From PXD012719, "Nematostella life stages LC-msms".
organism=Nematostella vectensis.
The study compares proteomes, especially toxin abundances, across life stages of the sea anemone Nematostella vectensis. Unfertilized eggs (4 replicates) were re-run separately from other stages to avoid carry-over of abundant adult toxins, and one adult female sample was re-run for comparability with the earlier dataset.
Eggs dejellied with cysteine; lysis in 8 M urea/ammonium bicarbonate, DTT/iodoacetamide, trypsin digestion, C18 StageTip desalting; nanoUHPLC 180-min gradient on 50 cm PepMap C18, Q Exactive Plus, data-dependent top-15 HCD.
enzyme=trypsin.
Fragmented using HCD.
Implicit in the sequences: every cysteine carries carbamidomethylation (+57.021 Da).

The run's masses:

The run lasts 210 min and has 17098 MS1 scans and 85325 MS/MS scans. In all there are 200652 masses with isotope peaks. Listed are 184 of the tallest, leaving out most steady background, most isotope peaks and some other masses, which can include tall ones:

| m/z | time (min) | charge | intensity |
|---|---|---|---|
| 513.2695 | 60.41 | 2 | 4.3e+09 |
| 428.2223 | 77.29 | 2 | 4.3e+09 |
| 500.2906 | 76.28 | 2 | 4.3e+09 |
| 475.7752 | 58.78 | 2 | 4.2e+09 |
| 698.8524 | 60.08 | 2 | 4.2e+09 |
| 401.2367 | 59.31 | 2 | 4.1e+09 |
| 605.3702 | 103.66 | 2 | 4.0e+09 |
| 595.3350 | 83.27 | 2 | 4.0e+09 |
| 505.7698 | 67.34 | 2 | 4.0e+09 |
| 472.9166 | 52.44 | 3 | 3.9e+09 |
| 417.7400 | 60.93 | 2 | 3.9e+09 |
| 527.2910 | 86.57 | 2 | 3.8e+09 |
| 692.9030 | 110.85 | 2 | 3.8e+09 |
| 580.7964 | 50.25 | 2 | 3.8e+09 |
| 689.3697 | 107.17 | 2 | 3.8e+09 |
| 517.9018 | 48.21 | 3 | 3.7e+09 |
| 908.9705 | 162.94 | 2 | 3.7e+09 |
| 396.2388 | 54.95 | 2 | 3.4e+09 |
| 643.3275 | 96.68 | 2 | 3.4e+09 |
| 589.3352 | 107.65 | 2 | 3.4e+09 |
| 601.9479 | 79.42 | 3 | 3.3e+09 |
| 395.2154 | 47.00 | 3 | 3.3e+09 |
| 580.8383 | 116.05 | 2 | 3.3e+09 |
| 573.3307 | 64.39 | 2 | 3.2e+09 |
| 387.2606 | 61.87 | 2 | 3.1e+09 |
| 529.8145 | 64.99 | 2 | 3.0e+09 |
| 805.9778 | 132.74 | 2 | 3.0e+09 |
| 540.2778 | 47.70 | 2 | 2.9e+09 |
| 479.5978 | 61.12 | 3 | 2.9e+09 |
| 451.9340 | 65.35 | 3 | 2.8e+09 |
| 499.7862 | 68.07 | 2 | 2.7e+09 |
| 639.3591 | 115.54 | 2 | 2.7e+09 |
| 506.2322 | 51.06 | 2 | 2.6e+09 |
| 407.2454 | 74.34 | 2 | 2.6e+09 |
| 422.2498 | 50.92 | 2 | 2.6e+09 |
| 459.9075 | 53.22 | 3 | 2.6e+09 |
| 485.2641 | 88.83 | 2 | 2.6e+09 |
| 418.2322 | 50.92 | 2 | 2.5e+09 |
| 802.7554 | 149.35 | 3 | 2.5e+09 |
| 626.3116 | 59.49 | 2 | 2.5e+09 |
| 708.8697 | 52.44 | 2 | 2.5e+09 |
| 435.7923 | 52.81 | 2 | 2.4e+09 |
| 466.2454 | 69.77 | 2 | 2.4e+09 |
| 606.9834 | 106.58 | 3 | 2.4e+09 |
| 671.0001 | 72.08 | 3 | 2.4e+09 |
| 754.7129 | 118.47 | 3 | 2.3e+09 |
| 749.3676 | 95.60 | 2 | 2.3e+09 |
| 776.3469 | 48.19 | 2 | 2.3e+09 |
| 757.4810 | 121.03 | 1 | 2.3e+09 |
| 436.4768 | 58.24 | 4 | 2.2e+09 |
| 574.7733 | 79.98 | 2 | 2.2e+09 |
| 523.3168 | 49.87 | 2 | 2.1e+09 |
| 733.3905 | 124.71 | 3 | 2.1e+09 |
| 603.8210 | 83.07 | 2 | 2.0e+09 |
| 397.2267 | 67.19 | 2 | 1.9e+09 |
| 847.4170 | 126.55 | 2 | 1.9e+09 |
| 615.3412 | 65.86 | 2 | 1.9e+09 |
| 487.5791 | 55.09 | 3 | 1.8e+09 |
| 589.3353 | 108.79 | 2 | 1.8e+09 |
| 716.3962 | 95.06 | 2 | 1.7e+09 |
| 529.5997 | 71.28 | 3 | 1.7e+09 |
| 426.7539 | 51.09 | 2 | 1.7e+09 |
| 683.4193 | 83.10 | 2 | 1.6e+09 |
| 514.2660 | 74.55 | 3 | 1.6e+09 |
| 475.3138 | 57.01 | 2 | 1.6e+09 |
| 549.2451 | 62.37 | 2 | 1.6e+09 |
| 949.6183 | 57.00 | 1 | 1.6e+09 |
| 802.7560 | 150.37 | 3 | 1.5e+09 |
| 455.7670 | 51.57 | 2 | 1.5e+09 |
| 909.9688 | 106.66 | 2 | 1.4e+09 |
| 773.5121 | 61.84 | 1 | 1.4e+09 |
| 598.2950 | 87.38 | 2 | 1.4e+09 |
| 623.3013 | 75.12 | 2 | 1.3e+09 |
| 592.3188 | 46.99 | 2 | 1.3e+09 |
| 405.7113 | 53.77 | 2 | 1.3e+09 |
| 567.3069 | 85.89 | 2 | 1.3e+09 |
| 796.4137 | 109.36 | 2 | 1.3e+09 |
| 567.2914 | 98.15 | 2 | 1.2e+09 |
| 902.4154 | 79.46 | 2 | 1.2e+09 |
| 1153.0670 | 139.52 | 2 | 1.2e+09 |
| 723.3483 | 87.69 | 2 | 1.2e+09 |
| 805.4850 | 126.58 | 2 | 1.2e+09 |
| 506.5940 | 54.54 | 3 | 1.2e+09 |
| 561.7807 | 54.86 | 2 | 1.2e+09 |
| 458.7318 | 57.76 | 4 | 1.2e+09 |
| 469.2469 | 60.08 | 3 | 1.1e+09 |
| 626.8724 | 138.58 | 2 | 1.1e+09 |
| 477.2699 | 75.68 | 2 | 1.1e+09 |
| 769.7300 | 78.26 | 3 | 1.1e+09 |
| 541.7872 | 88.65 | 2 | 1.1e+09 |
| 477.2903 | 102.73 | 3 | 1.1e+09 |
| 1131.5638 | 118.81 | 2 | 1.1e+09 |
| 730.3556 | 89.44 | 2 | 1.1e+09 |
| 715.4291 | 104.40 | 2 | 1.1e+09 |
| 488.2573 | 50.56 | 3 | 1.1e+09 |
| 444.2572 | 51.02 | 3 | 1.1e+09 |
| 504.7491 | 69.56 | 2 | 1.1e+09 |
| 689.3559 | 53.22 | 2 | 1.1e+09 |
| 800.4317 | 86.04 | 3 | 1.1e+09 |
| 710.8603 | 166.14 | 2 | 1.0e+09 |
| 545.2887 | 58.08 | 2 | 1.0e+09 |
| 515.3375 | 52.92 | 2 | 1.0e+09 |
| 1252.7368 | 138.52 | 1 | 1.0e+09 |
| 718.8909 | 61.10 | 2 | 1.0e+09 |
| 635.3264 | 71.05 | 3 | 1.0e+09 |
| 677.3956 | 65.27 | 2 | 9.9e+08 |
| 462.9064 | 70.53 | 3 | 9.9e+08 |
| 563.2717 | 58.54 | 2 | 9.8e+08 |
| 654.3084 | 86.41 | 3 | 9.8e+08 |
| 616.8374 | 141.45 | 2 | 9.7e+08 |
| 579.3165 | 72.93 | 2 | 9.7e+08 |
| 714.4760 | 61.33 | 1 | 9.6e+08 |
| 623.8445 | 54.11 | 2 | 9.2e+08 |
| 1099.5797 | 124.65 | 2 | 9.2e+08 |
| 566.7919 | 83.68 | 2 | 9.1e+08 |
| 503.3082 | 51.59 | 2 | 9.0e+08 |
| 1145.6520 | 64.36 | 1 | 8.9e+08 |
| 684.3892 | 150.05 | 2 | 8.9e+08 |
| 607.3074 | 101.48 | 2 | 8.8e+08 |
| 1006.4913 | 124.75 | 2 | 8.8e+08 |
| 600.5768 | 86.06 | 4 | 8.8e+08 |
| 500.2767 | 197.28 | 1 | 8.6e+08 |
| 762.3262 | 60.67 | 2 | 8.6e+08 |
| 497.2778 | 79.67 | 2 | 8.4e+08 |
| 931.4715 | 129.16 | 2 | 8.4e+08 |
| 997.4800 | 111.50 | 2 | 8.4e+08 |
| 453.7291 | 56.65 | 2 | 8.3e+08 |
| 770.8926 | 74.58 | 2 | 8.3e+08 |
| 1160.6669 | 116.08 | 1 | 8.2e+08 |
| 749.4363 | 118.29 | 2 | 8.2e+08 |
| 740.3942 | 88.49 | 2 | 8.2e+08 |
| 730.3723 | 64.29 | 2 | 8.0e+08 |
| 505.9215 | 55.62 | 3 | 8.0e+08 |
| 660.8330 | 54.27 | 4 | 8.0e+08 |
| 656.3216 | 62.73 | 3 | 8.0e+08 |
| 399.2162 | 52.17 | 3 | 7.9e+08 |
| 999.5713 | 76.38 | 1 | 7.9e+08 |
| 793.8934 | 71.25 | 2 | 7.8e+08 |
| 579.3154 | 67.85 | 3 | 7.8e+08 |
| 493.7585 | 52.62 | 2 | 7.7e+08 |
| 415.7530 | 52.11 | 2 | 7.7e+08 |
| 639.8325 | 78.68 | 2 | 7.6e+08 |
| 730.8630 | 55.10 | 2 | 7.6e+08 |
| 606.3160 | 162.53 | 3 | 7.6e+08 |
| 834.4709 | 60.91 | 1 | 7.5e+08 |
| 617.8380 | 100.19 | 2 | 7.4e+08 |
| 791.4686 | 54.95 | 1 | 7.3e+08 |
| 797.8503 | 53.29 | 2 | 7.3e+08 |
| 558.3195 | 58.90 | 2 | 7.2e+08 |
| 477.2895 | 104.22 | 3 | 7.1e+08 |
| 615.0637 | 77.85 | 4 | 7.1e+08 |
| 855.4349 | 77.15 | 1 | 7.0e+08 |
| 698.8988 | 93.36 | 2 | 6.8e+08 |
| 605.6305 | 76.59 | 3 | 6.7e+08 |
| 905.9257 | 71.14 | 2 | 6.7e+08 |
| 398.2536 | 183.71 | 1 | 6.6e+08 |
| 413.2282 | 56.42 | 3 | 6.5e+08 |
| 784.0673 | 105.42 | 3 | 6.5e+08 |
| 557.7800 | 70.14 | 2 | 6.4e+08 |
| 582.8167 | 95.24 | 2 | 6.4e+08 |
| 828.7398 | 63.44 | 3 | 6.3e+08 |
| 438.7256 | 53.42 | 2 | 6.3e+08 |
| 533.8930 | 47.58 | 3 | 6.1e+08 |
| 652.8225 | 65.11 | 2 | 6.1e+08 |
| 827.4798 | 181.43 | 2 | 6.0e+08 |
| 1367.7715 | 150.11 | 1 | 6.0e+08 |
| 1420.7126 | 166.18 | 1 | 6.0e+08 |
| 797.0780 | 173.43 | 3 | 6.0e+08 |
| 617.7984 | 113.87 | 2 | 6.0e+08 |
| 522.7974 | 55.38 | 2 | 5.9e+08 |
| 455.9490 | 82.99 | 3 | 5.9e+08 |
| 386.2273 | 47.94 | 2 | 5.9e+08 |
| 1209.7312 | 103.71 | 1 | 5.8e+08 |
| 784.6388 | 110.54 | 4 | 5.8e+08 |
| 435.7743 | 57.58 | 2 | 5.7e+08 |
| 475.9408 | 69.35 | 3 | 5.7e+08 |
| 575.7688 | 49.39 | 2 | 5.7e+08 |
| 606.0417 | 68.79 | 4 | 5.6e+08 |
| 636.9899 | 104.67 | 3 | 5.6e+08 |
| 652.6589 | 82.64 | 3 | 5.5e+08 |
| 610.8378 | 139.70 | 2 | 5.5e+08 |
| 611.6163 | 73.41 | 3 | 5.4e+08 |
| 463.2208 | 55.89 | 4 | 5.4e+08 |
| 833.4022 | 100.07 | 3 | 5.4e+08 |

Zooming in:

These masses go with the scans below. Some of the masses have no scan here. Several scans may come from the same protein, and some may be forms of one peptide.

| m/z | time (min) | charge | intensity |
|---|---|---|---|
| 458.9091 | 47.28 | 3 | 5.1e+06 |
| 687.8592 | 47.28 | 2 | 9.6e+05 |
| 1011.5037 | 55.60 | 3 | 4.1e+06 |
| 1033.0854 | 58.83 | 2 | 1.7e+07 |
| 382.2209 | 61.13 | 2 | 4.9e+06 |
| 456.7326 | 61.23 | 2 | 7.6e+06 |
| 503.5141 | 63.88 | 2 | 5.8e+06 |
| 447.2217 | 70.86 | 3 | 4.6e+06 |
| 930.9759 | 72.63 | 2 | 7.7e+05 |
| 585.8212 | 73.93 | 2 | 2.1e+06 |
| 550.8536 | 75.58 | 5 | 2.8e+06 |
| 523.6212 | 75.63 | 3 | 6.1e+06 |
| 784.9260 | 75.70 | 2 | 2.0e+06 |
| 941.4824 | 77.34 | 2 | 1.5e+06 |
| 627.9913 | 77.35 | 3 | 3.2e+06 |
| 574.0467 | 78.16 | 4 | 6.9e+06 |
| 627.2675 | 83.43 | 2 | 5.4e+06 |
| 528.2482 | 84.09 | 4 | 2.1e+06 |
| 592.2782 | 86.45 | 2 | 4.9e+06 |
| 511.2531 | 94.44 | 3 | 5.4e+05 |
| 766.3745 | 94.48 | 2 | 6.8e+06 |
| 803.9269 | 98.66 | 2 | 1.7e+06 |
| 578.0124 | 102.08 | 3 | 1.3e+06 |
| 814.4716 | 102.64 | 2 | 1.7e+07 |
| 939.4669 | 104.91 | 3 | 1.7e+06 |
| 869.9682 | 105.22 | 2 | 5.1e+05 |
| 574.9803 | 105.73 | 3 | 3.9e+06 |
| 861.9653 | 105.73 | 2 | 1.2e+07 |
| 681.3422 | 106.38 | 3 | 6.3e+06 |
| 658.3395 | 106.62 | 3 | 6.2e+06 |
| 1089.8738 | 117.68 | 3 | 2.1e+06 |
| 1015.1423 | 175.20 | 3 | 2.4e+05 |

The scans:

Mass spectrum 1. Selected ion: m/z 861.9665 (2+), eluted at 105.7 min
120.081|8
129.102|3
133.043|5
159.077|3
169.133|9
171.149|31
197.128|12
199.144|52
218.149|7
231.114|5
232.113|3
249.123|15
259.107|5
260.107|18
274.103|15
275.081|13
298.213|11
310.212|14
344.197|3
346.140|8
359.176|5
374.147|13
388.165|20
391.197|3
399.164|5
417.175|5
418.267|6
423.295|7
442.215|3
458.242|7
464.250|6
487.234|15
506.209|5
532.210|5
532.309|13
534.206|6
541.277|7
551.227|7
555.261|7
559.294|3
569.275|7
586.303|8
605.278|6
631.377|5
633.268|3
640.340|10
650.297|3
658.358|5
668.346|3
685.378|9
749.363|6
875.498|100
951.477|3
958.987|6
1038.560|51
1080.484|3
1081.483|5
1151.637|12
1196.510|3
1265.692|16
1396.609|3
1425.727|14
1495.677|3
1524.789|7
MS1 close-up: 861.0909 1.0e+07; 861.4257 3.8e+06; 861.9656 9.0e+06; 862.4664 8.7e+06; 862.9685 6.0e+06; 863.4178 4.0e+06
Interpretation: VVVCNLYPFVNTVAK 99%
Matched peaks:
| m/z | ion |
|---|---|
| 875.50 | y8 |
| 199.14 | b2 |
| 1038.56 | y9 |
| 171.15 | a2 |
| 388.17 | int(CNL) |
| 260.11 | int(VC) |
| 1265.69 | y11 |
| 487.23 | int(VCNL) |
| 1425.73 | y12 |
| 374.15 | int(VCN) |
| 275.08 | int(CN) |
| 532.31 | y5 |
| 1151.64 | y10 |
| 298.21 | b3 |
| 685.38 | b6 |
| 120.08 | Imm-F |
| 551.23 | int(CNLY) |
| 458.24 | b4 |
| 555.26 | b5-NH3 |
| 218.15 | y2 |
| 1524.79 | y13 |
| 418.27 | y4 |
| 359.18 | int(VVC) |
| 658.36 | int(PFVNTV) |
| 133.04 | Imm-C(cam) |
| 631.38 | y6 |
| 129.10 | y1-H2O |
| 344.20 | int(PFV) |
| 668.35 | b6-NH3 |
| 232.11 | int(VC-CO) |
| 391.20 | int(NLY) |

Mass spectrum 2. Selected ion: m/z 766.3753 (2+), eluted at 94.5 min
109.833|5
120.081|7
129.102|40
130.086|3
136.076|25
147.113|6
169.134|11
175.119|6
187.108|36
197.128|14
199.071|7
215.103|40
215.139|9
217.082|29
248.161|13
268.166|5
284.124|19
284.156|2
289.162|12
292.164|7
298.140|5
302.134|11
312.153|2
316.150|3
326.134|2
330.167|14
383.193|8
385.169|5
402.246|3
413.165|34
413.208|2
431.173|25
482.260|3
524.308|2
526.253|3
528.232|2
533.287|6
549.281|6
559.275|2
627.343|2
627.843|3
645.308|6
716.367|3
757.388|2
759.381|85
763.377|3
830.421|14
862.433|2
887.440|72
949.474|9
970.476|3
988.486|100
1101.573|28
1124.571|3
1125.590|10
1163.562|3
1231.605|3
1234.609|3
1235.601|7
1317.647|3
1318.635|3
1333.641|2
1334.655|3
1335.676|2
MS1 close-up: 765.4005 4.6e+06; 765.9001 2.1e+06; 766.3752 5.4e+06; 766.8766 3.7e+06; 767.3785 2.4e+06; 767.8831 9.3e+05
Interpretation: DVSEITGAPEMLGGR 99%
Matched peaks:
| m/z | ion |
|---|---|
| 988.49 | y10 |
| 759.38 | y7 |
| 887.44 | y9 |
| 215.10 | b2 |
| 187.11 | a2 |
| 413.17 | b4-H2O |
| 217.08 | int(SE) |
| 1101.57 | y11 |
| 431.17 | b4 |
| 284.12 | b3-H2O |
| 330.17 | int(SEI) |
| 830.42 | y8 |
| 197.13 | int(IT-H2O) |
| 289.16 | y3 |
| 302.13 | b3 |
| 215.14 | int(IT) |
| 199.07 | int(SE-H2O) |
| 175.12 | y1 |
| 533.29 | y5 |
| 645.31 | b6 |
| 298.14 | int(APE) |
| 316.15 | int(VSE) |
| 526.25 | b5-H2O |
| 1317.65 | y13 |
| 402.25 | y4 |
| 970.48 | y10-H2O |
| 312.15 | int(SEI-H2O) |

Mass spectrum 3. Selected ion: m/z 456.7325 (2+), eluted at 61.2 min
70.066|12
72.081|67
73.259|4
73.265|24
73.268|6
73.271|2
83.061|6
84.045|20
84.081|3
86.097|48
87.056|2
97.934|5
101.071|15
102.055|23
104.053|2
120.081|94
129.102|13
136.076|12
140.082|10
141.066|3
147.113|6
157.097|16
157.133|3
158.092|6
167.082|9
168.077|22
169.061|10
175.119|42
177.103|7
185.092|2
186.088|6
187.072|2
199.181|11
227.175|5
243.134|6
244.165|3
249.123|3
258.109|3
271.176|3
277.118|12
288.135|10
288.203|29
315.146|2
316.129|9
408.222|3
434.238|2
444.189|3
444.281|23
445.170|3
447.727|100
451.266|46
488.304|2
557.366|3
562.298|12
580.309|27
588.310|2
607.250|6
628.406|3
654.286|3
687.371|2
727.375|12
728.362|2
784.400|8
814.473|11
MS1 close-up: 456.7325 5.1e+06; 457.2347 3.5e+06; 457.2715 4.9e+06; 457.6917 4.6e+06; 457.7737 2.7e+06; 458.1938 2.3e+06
Interpretation: QGFEYIR 99%
Matched peaks:
| m/z | ion |
|---|---|
| 447.73 | precursor-H2O^2 |
| 120.08 | Imm-F |
| 86.10 | Imm-L/I |
| 451.27 | y3 |
| 175.12 | y1 |
| 288.20 | y2 |
| 580.31 | y4 |
| 102.06 | Imm-E |
| 168.08 | b2-H2O |
| 84.05 | Imm-E-H2O |
| 101.07 | a1 |
| 727.38 | y5 |
| 562.30 | y4-H2O |
| 277.12 | int(FE) |
| 136.08 | Imm-Y |
| 169.06 | b2-NH3 |
| 316.13 | b3-NH3 |
| 784.40 | y6 |
| 158.09 | a2 |
| 186.09 | b2 |
| 607.25 | b5-H2O |
| 445.17 | b4-NH3 |
| 444.19 | b4-H2O |
| 249.12 | int(FE-CO) |
| 271.18 | y2-NH3 |
| 315.15 | b3-H2O |
| 434.24 | y3-NH3 |

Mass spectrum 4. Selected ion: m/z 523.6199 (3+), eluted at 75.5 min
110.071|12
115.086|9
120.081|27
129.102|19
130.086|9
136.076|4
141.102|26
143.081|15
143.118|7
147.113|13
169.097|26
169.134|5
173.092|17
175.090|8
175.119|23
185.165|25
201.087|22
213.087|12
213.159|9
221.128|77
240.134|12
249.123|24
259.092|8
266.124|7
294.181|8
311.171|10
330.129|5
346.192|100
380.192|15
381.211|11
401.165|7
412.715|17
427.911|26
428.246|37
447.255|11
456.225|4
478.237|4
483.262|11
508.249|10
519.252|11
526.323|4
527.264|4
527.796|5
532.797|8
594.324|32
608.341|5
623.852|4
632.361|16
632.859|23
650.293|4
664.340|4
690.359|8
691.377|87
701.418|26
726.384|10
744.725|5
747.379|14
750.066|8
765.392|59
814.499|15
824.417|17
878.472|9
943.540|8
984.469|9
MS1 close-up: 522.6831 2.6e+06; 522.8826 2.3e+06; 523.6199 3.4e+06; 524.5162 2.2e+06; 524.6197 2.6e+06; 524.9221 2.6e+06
Interpretation: ELHQSLGIPAAASFK 99%
Matched peaks:
| m/z | ion |
|---|---|
| 346.19 | y7^2 |
| 691.38 | y7 |
| 765.39 | b7 |
| 594.32 | y6 |
| 120.08 | Imm-F |
| 129.10 | y1-H2O |
| 380.19 | b3 |
| 747.38 | b7-H2O |
| 147.11 | y1 |
| 110.07 | Imm-H |
| 240.13 | int(PAA) |
| 381.21 | y3 |
| 311.17 | int(PAAA) |
| 508.25 | b4 |
| 130.09 | y1-NH3 |
| 878.47 | b8 |
| 690.36 | b6-H2O |
| 294.18 | y2 |

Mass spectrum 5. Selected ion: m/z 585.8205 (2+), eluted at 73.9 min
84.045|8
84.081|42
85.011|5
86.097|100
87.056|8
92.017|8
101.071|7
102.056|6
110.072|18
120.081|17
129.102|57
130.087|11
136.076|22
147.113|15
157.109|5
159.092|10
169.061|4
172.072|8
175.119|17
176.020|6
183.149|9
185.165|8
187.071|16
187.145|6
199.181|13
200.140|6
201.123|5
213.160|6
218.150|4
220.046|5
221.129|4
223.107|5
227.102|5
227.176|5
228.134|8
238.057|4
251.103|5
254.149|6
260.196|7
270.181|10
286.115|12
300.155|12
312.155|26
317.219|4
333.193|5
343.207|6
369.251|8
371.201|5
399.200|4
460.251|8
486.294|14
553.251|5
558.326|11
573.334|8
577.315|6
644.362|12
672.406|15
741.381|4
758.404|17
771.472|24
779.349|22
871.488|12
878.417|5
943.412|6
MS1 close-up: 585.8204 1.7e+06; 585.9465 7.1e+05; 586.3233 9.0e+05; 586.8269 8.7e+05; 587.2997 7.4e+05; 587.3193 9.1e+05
Interpretation: EGILNGTPELK 99%
Matched peaks:
| m/z | ion |
|---|---|
| 86.10 | Imm-L/I |
| 129.10 | y1-H2O |
| 84.08 | Imm-K-NH3 |
| 758.40 | y7 |
| 187.07 | b2 |
| 147.11 | y1 |
| 486.29 | y4 |
| 300.16 | b3 |
| 644.36 | y6 |
| 871.49 | y8 |
| 130.09 | y1-NH3 |
| 84.05 | Imm-E-H2O |
| 87.06 | Imm-N |
| 260.20 | y2 |
| 102.06 | a1 |
| 741.38 | y7-NH3 |
| 169.06 | b2-H2O |

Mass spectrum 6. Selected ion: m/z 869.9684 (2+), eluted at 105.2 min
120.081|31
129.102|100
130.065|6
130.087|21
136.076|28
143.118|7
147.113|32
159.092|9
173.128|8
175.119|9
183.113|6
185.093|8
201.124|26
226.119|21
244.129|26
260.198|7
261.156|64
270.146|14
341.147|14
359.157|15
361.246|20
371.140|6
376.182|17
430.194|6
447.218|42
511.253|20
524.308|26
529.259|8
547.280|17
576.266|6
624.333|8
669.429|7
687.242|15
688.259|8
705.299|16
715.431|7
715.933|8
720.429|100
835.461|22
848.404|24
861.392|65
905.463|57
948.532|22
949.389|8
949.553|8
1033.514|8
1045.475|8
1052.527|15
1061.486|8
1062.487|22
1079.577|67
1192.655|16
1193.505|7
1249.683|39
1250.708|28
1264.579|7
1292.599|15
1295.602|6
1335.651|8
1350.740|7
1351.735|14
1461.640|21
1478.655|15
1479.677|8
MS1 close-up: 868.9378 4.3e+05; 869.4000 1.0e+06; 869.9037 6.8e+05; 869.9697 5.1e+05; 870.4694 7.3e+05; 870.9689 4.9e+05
Interpretation: ISSTTGIMLDPVYTIK 99%
Matched peaks:
| m/z | ion |
|---|---|
| 720.43 | y6 |
| 129.10 | y1-H2O |
| 1079.58 | y9 |
| 1249.68 | y11 |
| 147.11 | y1 |
| 136.08 | Imm-Y |
| 201.12 | b2 |
| 524.31 | y4 |
| 948.53 | y8 |
| 835.46 | y7 |
| 130.09 | y1-NH3 |
| 361.25 | y3 |
| 547.28 | b6 |
| 1192.66 | y10 |
| 270.15 | b3-H2O |
| 529.26 | b6-H2O |
| 173.13 | a2 |
| 1350.74 | y12 |
| 260.20 | y2 |
| 183.11 | b2-H2O |

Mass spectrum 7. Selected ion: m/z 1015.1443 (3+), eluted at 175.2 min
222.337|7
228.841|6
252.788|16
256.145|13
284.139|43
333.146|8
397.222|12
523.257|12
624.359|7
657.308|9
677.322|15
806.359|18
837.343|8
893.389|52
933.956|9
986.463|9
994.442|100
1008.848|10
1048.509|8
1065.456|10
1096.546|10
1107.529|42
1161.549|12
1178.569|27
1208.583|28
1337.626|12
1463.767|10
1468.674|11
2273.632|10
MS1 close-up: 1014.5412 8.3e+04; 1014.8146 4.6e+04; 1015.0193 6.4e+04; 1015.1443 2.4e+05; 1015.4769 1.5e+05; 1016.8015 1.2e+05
Interpretation: GMGEESFVDLLPWLMETLTSENSSVDR selected as M+1 90%
Matched peaks:
| m/z | ion |
|---|---|
| 994.44 | y9 |
| 893.39 | y8 |
| 284.14 | int(PW) |
| 1107.53 | y10 |
| 1208.58 | y11 |
| 806.36 | y7 |
| 677.32 | y6 |
| 256.15 | int(PW-CO) |
| 397.22 | int(LPW) |
| 1337.63 | y12 |
| 1468.67 | y13 |
| 1065.46 | b10 |
| 657.31 | int(PWLME) |
| 837.34 | b8 |

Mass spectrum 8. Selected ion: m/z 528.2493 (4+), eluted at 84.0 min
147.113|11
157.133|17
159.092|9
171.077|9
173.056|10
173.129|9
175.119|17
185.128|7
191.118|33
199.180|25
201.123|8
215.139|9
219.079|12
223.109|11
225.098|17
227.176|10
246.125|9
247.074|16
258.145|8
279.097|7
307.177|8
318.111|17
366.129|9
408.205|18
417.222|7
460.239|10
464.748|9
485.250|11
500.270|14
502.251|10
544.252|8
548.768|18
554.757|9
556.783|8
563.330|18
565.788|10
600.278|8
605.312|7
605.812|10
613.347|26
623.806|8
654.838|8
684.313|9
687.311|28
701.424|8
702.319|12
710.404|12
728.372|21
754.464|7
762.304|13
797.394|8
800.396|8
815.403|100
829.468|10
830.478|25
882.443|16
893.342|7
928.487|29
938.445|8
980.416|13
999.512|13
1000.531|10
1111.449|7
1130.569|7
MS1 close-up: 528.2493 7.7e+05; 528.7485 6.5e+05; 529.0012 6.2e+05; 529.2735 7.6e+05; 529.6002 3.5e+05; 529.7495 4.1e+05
Interpretation: AFSHTASYDMAISDYFRK 99%
Matched peaks:
| m/z | ion |
|---|---|
| 815.40 | y6 |
| 191.12 | a2 |
| 928.49 | y7 |
| 613.35 | y4 |
| 728.37 | y5 |
| 408.21 | y6^2 |
| 318.11 | int(DMA) |
| 225.10 | int(SH) |
| 157.13 | int(AI-CO) |
| 247.07 | int(DM) |
| 500.27 | y8^2 |
| 980.42 | b9 |
| 219.08 | int(DM-CO) |
| 702.32 | b7 |
| 147.11 | y1 |
| 565.79 | y9^2 |
| 173.13 | int(IS-CO) |
| 464.75 | y7^2 |
| 366.13 | int(SYD) |
| 684.31 | b7-H2O |
| 307.18 | y4^2 |
| 556.78 | y9-H2O^2 |
| 201.12 | int(IS) |
| 797.39 | y6-H2O |
| 544.25 | b5 |
| 1111.45 | b10 |
| 279.10 | int(YD) |
| 1130.57 | y9 |
| 185.13 | int(AI) |

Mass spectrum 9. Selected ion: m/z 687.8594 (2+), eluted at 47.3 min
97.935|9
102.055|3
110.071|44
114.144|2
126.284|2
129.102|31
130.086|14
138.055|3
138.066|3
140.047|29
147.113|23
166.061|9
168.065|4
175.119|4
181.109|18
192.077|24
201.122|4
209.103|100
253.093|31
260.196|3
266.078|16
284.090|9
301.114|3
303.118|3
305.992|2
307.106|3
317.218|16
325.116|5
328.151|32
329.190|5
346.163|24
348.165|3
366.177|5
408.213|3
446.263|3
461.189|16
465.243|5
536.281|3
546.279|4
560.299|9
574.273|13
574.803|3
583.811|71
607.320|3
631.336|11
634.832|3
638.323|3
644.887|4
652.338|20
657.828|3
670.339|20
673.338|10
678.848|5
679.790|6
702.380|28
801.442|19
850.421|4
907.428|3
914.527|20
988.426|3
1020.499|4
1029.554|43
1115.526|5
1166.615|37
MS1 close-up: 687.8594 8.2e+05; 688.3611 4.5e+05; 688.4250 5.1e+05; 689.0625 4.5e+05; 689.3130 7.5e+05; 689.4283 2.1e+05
Interpretation: AHHDLVAANEGIK 99%
Matched peaks:
| m/z | ion |
|---|---|
| 209.10 | b2 |
| 583.81 | y11^2 |
| 110.07 | Imm-H |
| 1029.55 | y10 |
| 1166.62 | y11 |
| 328.15 | b3-H2O |
| 129.10 | y1-H2O |
| 253.09 | int(HD) |
| 702.38 | y7 |
| 346.16 | b3 |
| 147.11 | y1 |
| 652.34 | y12^2 |
| 914.53 | y9 |
| 801.44 | y8 |
| 181.11 | a2 |
| 317.22 | y3 |
| 461.19 | b4 |
| 130.09 | y1-NH3 |
| 574.27 | b5 |
| 631.34 | y6 |
| 673.34 | b6 |
| 560.30 | y5 |
| 465.24 | int(HDLV) |
| 678.85 | precursor-H2O^2 |
| 366.18 | int(HDL) |
| 1115.53 | b11 |
| 546.28 | a5 |
| 446.26 | y4 |
| 260.20 | y2 |
| 102.06 | Imm-E |
| 301.11 | int(NEG) |
| 574.80 | y11-H2O^2 |
| 408.21 | b8^2 |

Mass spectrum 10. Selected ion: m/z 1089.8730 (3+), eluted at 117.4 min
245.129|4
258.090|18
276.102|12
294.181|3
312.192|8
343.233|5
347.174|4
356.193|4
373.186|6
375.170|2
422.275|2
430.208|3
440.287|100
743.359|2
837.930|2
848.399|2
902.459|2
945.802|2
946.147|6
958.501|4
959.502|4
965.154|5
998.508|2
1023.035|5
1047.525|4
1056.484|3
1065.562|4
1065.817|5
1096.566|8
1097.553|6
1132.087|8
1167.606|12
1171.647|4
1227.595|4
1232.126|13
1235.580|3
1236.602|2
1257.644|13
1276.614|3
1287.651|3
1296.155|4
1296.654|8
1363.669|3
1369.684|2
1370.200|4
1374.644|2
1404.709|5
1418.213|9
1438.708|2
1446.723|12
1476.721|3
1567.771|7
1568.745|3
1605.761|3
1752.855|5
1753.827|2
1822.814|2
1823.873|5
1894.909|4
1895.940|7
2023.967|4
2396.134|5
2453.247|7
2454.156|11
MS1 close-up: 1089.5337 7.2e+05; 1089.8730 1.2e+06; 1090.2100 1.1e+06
Interpretation: GSMVGPFQEAAFELQTSTVDRPVYTDPPVK selected as M+1 99%
Matched peaks:
| m/z | ion |
|---|---|
| 440.29 | y4 |
| 258.09 | b3-H2O |
| 1232.13 | y22^2 |
| 1167.61 | y21^2 |
| 1446.72 | y26^2 |
| 276.10 | b3 |
| 1418.21 | y25^2 |
| 1132.09 | y20^2 |
| 1096.57 | y19^2 |
| 1296.65 | y23^2 iso1 |
| 373.19 | int(PFQ) |
| 343.23 | y3 |
| 1023.04 | y18^2 |
| 1171.65 | y10 |
| 958.50 | y17^2 |
| 245.13 | int(PF) |
| 1296.16 | y23^2 |
| 347.17 | a4 |
| 430.21 | int(GPFQ) |
| 294.18 | int(PPV) |
| 1287.65 | y23-NH3^2 |
| 422.28 | y4-H2O |
| 837.93 | y15^2 |
| 375.17 | b4 |
| 998.51 | y9-NH3 |
| 1369.68 | y24^2 |

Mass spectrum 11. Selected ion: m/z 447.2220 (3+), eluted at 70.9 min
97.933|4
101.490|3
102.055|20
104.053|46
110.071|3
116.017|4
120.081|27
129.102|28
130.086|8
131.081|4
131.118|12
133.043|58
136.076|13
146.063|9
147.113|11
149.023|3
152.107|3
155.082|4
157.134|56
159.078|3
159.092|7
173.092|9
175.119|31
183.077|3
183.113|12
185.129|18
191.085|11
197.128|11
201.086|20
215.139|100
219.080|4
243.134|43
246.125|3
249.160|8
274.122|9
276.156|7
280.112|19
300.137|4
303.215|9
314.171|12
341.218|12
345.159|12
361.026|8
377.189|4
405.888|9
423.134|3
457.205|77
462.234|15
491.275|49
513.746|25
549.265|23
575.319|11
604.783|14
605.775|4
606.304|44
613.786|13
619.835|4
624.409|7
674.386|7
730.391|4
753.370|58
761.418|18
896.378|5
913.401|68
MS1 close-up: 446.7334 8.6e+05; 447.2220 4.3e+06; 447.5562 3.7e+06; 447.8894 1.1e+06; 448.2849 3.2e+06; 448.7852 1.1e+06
Interpretation: LEALCFDGMKR 99%
Matched peaks:
| m/z | ion |
|---|---|
| 215.14 | a2 |
| 457.21 | y7^2 |
| 913.40 | y7 |
| 753.37 | y6 |
| 133.04 | Imm-C(cam) |
| 157.13 | int(AL-CO) |
| 491.28 | y4 |
| 104.05 | Imm-M |
| 606.30 | y5 |
| 243.13 | b2 |
| 175.12 | y1 |
| 120.08 | Imm-F |
| 513.75 | y8^2 |
| 549.27 | y9^2 |
| 102.06 | Imm-E |
| 201.09 | int(EA) |
| 185.13 | int(AL) |
| 604.78 | y10-H2O^2 |
| 613.79 | y10^2 |
| 314.17 | b3 |
| 345.16 | int(ALC) |
| 274.12 | int(LC) |
| 303.22 | y2 |
| 173.09 | int(EA-CO) |
| 896.38 | y7-NH3 |
| 377.19 | y6^2 |
| 183.08 | int(EA-H2O) |
| 246.13 | int(LC-CO) |
| 423.13 | int(CFD) |
Probably co-isolated: MSVIWEK [z=2] - y1 147.11, b2 219.08, y2 276.16, y3 462.23, y4 575.32, y5 674.39, y6 761.42

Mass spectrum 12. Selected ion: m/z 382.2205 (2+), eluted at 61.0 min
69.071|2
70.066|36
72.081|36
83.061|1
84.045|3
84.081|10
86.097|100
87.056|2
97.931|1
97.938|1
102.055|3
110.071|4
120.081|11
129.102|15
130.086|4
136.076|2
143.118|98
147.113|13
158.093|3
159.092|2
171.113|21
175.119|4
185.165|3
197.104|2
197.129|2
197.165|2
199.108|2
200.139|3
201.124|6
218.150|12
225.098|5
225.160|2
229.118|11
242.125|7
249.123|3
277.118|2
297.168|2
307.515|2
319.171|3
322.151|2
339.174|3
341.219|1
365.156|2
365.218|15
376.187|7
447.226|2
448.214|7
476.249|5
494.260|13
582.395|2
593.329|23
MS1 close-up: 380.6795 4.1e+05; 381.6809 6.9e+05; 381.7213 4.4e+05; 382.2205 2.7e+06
Interpretation: GLVEFAK 98%
Matched peaks:
| m/z | ion |
|---|---|
| 86.10 | Imm-L/I |
| 143.12 | a2 |
| 72.08 | Imm-V |
| 593.33 | y5 |
| 171.11 | b2 |
| 365.22 | y3 |
| 129.10 | y1-H2O |
| 494.26 | y4 |
| 147.11 | y1 |
| 218.15 | y2 |
| 229.12 | int(VE) |
| 120.08 | Imm-F |
| 84.08 | Imm-K-NH3 |
| 376.19 | int(VEF) |
| 201.12 | y2-NH3 |
| 476.25 | y4-H2O |
| 130.09 | y1-NH3 |
| 200.14 | y2-H2O |
| 84.05 | Imm-E-H2O |
| 102.06 | Imm-E |
| 249.12 | int(EF-CO) |
| 297.17 | y5^2 |
| 277.12 | int(EF) |
| 447.23 | int(VEFA) |

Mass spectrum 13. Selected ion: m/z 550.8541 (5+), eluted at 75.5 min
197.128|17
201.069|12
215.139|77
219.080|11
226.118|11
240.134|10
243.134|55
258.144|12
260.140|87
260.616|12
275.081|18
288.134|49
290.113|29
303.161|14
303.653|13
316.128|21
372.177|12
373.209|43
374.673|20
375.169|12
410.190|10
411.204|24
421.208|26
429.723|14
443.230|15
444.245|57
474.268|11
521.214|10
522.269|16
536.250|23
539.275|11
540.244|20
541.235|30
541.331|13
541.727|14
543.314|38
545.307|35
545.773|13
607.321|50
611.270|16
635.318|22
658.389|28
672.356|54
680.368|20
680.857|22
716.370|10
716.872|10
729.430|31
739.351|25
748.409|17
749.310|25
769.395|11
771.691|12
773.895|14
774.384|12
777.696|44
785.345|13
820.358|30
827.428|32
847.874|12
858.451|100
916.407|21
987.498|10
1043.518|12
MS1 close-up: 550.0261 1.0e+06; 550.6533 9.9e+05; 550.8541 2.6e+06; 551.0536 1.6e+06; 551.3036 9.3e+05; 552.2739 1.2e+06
Interpretation: TWMDGLTLHDYSDHCSVNENKVK selected as M+1 60%
Matched peaks:
| m/z | ion |
|---|---|
| 260.14 | a2 |
| 288.13 | b2 |
| 777.70 | y20^3 |
| 739.35 | y19^3 |
| 916.41 | y15^2 |
| 611.27 | y15^3 |
| 847.87 | y14^2 |
| 539.28 | y9^2 |

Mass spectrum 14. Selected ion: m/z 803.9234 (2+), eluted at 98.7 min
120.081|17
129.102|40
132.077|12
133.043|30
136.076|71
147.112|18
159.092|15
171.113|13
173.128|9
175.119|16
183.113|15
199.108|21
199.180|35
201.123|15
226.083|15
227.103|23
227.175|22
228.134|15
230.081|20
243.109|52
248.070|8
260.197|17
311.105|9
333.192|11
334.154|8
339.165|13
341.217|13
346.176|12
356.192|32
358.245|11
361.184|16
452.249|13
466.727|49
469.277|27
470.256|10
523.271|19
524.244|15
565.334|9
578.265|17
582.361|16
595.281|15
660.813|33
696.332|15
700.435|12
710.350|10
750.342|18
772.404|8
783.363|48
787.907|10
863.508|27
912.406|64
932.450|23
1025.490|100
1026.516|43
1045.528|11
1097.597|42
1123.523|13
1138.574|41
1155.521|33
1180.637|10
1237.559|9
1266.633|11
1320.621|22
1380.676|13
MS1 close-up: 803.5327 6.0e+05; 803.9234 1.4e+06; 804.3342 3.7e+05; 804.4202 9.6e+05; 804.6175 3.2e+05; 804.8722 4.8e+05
Interpretation: LLNQLLESTAYGER 99%
Matched peaks:
| m/z | ion |
|---|---|
| 1025.49 | y9 |
| 136.08 | Imm-Y |
| 912.41 | y8 |
| 243.11 | int(NQ) |
| 783.36 | y7 |
| 1138.57 | y10 |
| 199.18 | a2 |
| 356.19 | int(LNQ) |
| 469.28 | b4 |
| 227.18 | b2 |
| 582.36 | b5 |
| 175.12 | y1 |
| 361.18 | y3 |
| 524.24 | y4 |
| 595.28 | y5 |
| 696.33 | y6 |
| 228.13 | int(LN) |
| 1380.68 | y12 |
| 341.22 | b3 |
| 452.25 | b4-NH3 |
| 1266.63 | y11 |
| 565.33 | b5-NH3 |

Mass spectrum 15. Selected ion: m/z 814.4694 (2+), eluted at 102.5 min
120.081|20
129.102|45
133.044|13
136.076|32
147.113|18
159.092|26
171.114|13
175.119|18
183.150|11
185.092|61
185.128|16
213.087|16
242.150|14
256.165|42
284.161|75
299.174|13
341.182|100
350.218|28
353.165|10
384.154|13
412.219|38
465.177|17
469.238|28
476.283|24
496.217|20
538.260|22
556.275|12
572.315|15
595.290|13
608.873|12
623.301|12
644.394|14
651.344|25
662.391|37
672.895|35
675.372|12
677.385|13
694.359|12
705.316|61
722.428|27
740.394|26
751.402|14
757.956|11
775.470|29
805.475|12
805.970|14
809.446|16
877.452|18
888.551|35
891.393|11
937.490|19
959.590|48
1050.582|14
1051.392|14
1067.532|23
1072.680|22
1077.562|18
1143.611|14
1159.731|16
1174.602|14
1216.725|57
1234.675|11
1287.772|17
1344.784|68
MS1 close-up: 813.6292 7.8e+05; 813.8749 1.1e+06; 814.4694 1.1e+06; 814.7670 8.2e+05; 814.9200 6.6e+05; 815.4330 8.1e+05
Interpretation: (+42.01)-AAVGAGSLALLSVSNKK 99%
Matched peaks:
| m/z | ion |
|---|---|
| 341.18 | b4 |
| 284.16 | b3 |
| 1344.78 | y14 |
| 185.09 | b2 |
| 1216.73 | y12 |
| 959.59 | y9 |
| 129.10 | y1-H2O |
| 256.17 | a3 |
| 412.22 | b5 |
| 662.39 | y6 |
| 888.55 | y8 |
| 672.90 | y14^2 |
| 775.47 | y7 |
| 469.24 | b6 |
| 722.43 | y15^2 |
| 740.39 | b9 |
| 651.34 | b8-H2O |
| 476.28 | y4 |
| 1072.68 | y10 |
| 538.26 | b7-H2O |
| 147.11 | y1 |
| 1287.77 | y13 |
| 185.13 | int(LA) |
| 644.39 | y13^2 |
| 805.97 | precursor-NH3^2 |
| 171.11 | int(AV) |
| 299.17 | int(AVGA) |
| 805.48 | precursor-H2O^2 |
| 608.87 | y12^2 |
| 556.28 | b7 |
| 757.96 | y16^2 |

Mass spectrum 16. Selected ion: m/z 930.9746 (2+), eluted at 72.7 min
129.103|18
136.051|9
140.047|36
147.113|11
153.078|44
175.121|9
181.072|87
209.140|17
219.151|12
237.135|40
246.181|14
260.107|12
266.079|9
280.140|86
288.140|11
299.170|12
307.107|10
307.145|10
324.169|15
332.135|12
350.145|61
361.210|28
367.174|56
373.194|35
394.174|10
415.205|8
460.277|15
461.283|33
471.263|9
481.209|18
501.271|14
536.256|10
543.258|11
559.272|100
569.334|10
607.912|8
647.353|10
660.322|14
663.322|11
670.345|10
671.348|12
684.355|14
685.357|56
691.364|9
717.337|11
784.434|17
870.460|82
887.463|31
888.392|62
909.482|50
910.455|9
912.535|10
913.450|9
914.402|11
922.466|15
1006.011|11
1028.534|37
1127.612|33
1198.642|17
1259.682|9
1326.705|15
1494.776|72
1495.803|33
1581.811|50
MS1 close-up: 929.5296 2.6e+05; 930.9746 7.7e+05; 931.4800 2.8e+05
Interpretation: (+43.01)-HVSPAGAAVGTPLTPDEAK 85%
Matched peaks:
| m/z | ion |
|---|---|
| 559.27 | y5 |
| 181.07 | b1 |
| 280.14 | b2 |
| 870.46 | y8 |
| 1494.78 | y16 |
| 367.17 | b3 |
| 1581.81 | y17 |
| 153.08 | a1 |
| 1028.53 | y10 |
| 1127.61 | y11 |
| 129.10 | y1-H2O |
| 1198.64 | y12 |
| 1326.71 | y14 |
| 922.47 | precursor-NH3^2 |
| 660.32 | y6 |
| 299.17 | int(GAAV) |
| 663.32 | b7 |
| 147.11 | y1 |
| 691.36 | b15-H2O^2 |

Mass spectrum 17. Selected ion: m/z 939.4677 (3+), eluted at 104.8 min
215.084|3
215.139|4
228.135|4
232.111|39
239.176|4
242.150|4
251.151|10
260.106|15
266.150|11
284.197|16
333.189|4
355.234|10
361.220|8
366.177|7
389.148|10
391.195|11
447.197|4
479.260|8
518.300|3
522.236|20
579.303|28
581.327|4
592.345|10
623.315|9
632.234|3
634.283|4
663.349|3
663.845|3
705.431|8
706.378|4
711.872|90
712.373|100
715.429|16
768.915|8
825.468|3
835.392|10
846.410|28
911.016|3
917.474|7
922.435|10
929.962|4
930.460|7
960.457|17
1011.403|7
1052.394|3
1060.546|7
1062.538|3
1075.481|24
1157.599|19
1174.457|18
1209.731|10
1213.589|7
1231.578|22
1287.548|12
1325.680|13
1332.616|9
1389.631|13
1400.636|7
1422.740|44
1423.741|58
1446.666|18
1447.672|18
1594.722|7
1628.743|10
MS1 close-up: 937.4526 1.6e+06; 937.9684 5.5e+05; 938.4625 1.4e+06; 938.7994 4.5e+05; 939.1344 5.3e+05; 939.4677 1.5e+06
Interpretation: unassigned

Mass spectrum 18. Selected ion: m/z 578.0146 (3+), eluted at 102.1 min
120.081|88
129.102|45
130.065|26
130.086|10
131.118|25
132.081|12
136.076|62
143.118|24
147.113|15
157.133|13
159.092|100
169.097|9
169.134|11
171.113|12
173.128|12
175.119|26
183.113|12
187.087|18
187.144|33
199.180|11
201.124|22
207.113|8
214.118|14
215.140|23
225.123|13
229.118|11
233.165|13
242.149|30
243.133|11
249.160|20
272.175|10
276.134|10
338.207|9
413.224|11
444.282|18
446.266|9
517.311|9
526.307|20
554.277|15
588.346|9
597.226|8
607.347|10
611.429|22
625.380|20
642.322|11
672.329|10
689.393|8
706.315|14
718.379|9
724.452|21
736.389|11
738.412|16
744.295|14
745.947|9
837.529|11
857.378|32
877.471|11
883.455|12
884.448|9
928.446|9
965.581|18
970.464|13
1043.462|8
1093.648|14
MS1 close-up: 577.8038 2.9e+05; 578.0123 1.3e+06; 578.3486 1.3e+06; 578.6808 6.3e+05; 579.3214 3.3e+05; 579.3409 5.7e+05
Interpretation: LQAAAALQQLVVLHTR 99%
Matched peaks:
| m/z | ion |
|---|---|
| 242.15 | b2 |
| 175.12 | y1 |
| 724.45 | y6 |
| 526.31 | b6 |
| 625.38 | y5 |
| 965.58 | y8 |
| 1093.65 | y9 |
| 225.12 | b2-NH3 |
| 837.53 | y7 |
| 413.22 | y3 |
| 745.95 | y14^2 |
| 207.11 | y3^2 |

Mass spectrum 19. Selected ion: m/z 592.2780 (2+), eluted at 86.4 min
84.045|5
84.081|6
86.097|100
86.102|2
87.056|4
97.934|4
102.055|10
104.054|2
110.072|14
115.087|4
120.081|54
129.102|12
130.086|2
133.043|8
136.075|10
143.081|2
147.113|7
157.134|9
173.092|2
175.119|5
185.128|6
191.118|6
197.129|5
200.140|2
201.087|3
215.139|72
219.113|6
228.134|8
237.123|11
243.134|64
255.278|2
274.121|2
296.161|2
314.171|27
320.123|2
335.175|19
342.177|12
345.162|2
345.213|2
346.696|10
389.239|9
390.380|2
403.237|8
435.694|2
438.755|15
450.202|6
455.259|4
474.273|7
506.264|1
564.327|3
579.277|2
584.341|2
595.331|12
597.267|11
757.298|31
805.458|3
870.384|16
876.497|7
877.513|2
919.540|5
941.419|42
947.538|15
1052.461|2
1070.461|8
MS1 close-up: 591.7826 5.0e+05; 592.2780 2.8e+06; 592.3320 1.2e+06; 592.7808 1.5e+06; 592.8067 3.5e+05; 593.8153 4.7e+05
Against scan 11, the neutral mass is about 156.10 Da lighter. The peaks in common include scan 11's b2 and b3. Moved by the same mass: that scan's y2 to 147.11 (y1 here), y4 to 335.18 (y3 here), y5 to 450.20 (y4 here), y6 to 597.27 (y5 here), y7 to 757.30 (y6 here).
Interpretation: LEALCFDGMK 99%
Matched peaks:
| m/z | ion |
|---|---|
| 86.10 | Imm-L/I |
| 215.14 | a2 |
| 243.13 | b2 |
| 120.08 | Imm-F |
| 941.42 | y8 |
| 757.30 | y6 |
| 314.17 | b3 |
| 335.18 | y3 |
| 870.38 | y7 |
| 129.10 | y1-H2O |
| 597.27 | y5 |
| 102.06 | Imm-E |
| 157.13 | int(AL-CO) |
| 133.04 | Imm-C(cam) |
| 1070.46 | y9 |
| 147.11 | y1 |
| 84.08 | Imm-K-NH3 |
| 185.13 | int(AL) |
| 450.20 | y4 |
| 84.05 | Imm-E-H2O |
| 201.09 | int(EA) |
| 104.05 | Imm-M |
| 435.69 | y7^2 |
| 173.09 | int(EA-CO) |
| 296.16 | b3-H2O |
| 1052.46 | y9-H2O |
| 130.09 | y1-NH3 |
| 274.12 | int(LC) |
| 320.12 | int(FDG) |

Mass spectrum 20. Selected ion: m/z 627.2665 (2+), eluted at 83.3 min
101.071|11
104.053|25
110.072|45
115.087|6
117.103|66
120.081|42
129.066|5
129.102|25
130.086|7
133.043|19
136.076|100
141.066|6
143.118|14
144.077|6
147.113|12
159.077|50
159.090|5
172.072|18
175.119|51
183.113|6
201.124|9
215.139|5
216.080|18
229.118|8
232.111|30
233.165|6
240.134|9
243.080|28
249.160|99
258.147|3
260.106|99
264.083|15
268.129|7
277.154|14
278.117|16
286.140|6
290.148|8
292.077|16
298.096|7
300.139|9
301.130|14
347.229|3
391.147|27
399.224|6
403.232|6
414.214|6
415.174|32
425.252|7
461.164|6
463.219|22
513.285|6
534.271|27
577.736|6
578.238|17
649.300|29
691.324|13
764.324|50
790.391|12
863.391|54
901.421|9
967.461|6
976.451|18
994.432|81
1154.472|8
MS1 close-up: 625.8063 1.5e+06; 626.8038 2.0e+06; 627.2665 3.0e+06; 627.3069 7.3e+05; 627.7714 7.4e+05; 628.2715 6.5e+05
Interpretation: VCMVDDMLDR 90%
Matched peaks:
| m/z | ion |
|---|---|
| 260.11 | b2 |
| 994.43 | y8 |
| 863.39 | y7 |
| 175.12 | y1 |
| 764.32 | y6 |
| 232.11 | a2 |
| 649.30 | y5 |
| 534.27 | y4 |
| 391.15 | b3 |
| 104.05 | Imm-M |
| 133.04 | Imm-C(cam) |
| 1154.47 | y9 |
| 290.15 | y2 |
| 577.74 | y9^2 |
| 403.23 | y3 |

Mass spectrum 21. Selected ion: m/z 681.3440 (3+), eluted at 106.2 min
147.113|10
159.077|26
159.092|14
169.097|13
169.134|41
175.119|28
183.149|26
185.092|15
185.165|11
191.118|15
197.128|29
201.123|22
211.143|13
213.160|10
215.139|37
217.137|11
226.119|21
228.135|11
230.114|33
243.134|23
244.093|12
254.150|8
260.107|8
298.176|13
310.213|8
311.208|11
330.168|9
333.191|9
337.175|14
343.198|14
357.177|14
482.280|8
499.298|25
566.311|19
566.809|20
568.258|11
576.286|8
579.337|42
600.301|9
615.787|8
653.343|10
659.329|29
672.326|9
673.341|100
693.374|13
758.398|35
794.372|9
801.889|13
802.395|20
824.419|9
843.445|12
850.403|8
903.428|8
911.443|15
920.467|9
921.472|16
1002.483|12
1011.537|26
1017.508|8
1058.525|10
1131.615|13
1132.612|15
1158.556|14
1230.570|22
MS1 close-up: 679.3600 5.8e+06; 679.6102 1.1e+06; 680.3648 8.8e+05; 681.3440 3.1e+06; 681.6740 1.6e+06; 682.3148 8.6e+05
Interpretation: IEPVLEAMGVSNHVTMWK selected as M+1 65%
Matched peaks:
| m/z | ion |
|---|---|
| 215.14 | a2 |
| 243.13 | b2 |
| 802.40 | y14^2 iso1 |
| 1158.56 | y10 |
| 159.09 | Imm-W |
| 801.89 | y14^2 |
| 1002.48 | y8 |
| 147.11 | y1 |
| 600.30 | y16^3 |
| 672.33 | y12-NH3^2 |
| 333.19 | y2 |

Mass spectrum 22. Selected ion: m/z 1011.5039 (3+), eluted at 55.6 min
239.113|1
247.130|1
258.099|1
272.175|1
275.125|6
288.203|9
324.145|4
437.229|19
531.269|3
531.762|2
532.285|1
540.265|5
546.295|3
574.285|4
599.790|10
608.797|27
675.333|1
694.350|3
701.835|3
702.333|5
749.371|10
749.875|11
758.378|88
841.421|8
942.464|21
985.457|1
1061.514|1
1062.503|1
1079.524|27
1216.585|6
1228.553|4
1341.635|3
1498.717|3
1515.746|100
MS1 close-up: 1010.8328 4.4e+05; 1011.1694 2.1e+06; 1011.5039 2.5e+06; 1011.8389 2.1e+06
Interpretation: no reliable match

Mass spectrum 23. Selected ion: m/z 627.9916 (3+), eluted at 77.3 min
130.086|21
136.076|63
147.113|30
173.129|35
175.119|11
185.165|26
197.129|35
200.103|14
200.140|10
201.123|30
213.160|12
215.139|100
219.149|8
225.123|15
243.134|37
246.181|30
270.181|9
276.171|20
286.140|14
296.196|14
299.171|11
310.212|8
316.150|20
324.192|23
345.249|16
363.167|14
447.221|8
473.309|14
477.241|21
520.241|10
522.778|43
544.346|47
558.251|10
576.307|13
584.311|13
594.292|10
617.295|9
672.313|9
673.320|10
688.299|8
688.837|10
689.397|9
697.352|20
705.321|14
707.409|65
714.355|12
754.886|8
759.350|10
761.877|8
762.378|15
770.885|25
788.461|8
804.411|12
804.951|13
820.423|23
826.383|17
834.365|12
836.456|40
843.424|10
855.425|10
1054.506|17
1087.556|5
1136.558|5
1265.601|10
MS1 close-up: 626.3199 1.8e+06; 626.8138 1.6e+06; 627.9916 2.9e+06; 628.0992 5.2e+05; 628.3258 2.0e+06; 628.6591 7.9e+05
Interpretation: ELVFKEDGQEYAQVVK 99%
Matched peaks:
| m/z | ion |
|---|---|
| 215.14 | a2 |
| 707.41 | y6 |
| 136.08 | Imm-Y |
| 544.35 | y5 |
| 836.46 | y7 |
| 243.13 | b2 |
| 173.13 | y3^2 |
| 147.11 | y1 |
| 246.18 | y2 |
| 185.17 | int(LV-CO) |
| 770.89 | y13^2 |
| 820.42 | y14^2 |
| 324.19 | b3-H2O |
| 130.09 | y1-NH3 |
| 276.17 | int(FK) |
| 697.35 | y12^2 |
| 345.25 | y3 |
| 225.12 | b2-H2O |
| 762.38 | y13-NH3^2 |
| 473.31 | y4 |
| 363.17 | int(YAQ) |
| 200.10 | int(AQ) |
| 213.16 | int(LV) |
| 299.17 | int(AQV) |
| 520.24 | int(FKED) |
| 843.42 | b7-H2O |
| 688.84 | y12-NH3^2 |
| 1265.60 | y11 |
| 761.88 | y13-H2O^2 |
| 1136.56 | y10 |

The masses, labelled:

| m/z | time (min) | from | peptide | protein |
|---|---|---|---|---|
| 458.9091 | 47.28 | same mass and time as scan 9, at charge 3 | AHHDLVAANEGIK | Glutathione transferase (A7RMA1) |
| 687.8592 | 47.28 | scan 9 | AHHDLVAANEGIK | Glutathione transferase (A7RMA1) |
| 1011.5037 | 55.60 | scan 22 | unknown | - |
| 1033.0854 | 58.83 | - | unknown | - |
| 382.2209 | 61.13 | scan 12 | GLVEFAK | Bifunctional purine biosynthesis protein ATIC (A7SFU6) |
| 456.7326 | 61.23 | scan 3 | QGFEYIR | Bifunctional purine biosynthesis protein ATIC (A7SFU6) |
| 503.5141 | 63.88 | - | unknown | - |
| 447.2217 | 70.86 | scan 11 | LEALCFDGMKR | Eukaryotic translation initiation factor 4C (A7SV47) |
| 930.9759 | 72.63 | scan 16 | (+43.01)-HVSPAGAAVGTPLTPDEAK | Bifunctional purine biosynthesis protein ATIC (A7SFU6) |
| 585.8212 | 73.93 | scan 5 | EGILNGTPELK | TOG domain-containing protein (A7SAH1) |
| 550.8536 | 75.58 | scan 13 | TWMDGLTLHDYSDHCSVNENKVK selected as M+1 (uncertain) | 26S proteasome non-ATPase regulatory subunit 14 (A7RQF7), if the peptide is right |
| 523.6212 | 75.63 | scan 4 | ELHQSLGIPAAASFK | Bifunctional purine biosynthesis protein ATIC (A7SFU6) |
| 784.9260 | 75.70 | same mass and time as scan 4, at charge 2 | ELHQSLGIPAAASFK | Bifunctional purine biosynthesis protein ATIC (A7SFU6) |
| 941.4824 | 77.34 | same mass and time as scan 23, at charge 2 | ELVFKEDGQEYAQVVK | Eukaryotic translation initiation factor 4C (A7SV47) |
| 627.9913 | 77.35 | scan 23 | ELVFKEDGQEYAQVVK | Eukaryotic translation initiation factor 4C (A7SV47) |
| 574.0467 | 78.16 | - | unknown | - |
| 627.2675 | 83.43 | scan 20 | VCMVDDMLDR | Bifunctional purine biosynthesis protein ATIC (A7SFU6) |
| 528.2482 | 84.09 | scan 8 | AFSHTASYDMAISDYFRK | Bifunctional purine biosynthesis protein ATIC (A7SFU6) |
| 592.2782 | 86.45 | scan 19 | LEALCFDGMK | Eukaryotic translation initiation factor 4C (A7SV47) |
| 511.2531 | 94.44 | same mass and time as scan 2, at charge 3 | DVSEITGAPEMLGGR | Bifunctional purine biosynthesis protein ATIC (A7SFU6) |
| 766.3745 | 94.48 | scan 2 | DVSEITGAPEMLGGR | Bifunctional purine biosynthesis protein ATIC (A7SFU6) |
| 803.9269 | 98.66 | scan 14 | LLNQLLESTAYGER | TOG domain-containing protein (A7SAH1) |
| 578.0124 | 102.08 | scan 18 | LQAAAALQQLVVLHTR | TOG domain-containing protein (A7SAH1) |
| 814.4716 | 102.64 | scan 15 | (+42.01)-AAVGAGSLALLSVSNKK | Bifunctional purine biosynthesis protein ATIC (A7SFU6) |
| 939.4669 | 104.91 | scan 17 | unknown | - |
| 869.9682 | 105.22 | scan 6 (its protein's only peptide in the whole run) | ISSTTGIMLDPVYTIK | Tryptophan synthase beta chain-like PALP domain-containing protein (A7RTD7) (rests on one peptide) |
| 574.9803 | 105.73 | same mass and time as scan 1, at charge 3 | VVVCNLYPFVNTVAK | Bifunctional purine biosynthesis protein ATIC (A7SFU6) |
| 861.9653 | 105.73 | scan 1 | VVVCNLYPFVNTVAK | Bifunctional purine biosynthesis protein ATIC (A7SFU6) |
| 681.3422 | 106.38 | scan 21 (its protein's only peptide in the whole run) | IEPVLEAMGVSNHVTMWK selected as M+1 (uncertain) | Tryptophan synthase beta chain-like PALP domain-containing protein (A7RTD7), if the peptide is right (rests on one peptide) |
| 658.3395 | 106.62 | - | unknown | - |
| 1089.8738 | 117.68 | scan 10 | GSMVGPFQEAAFELQTSTVDRPVYTDPPVK selected as M+1 | Peptidyl-prolyl cis-trans isomerase (A7SIW4) |
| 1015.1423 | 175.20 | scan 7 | GMGEESFVDLLPWLMETLTSENSSVDR selected as M+1 | TOG domain-containing protein (A7SAH1) |

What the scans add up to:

- Scans 1, 2, 3, 4, 8, 12, 15, 16 and 20: 9 peptides of Bifunctional purine biosynthesis protein ATIC (NEMVEDRAFT_v1g170139, A7SFU6). These scans cover residues 2-25, 53-67, 94-115, 181-198 and 255-298 of its 595 residues.
- Scans 5, 7, 14 and 18: 4 peptides of TOG domain-containing protein (NEMVEDRAFT_v1g168356, A7SAH1). These scans cover residues 37-50, 344-370, 926-936 and 1021-1036 of its 1330 residues.
- Scans 11, 19 and 23: 3 peptides of Eukaryotic translation initiation factor 4C (NEMVEDRAFT_v1g193909, A7SV47). These scans cover residues 25-40 and 47-57 of its 147 residues.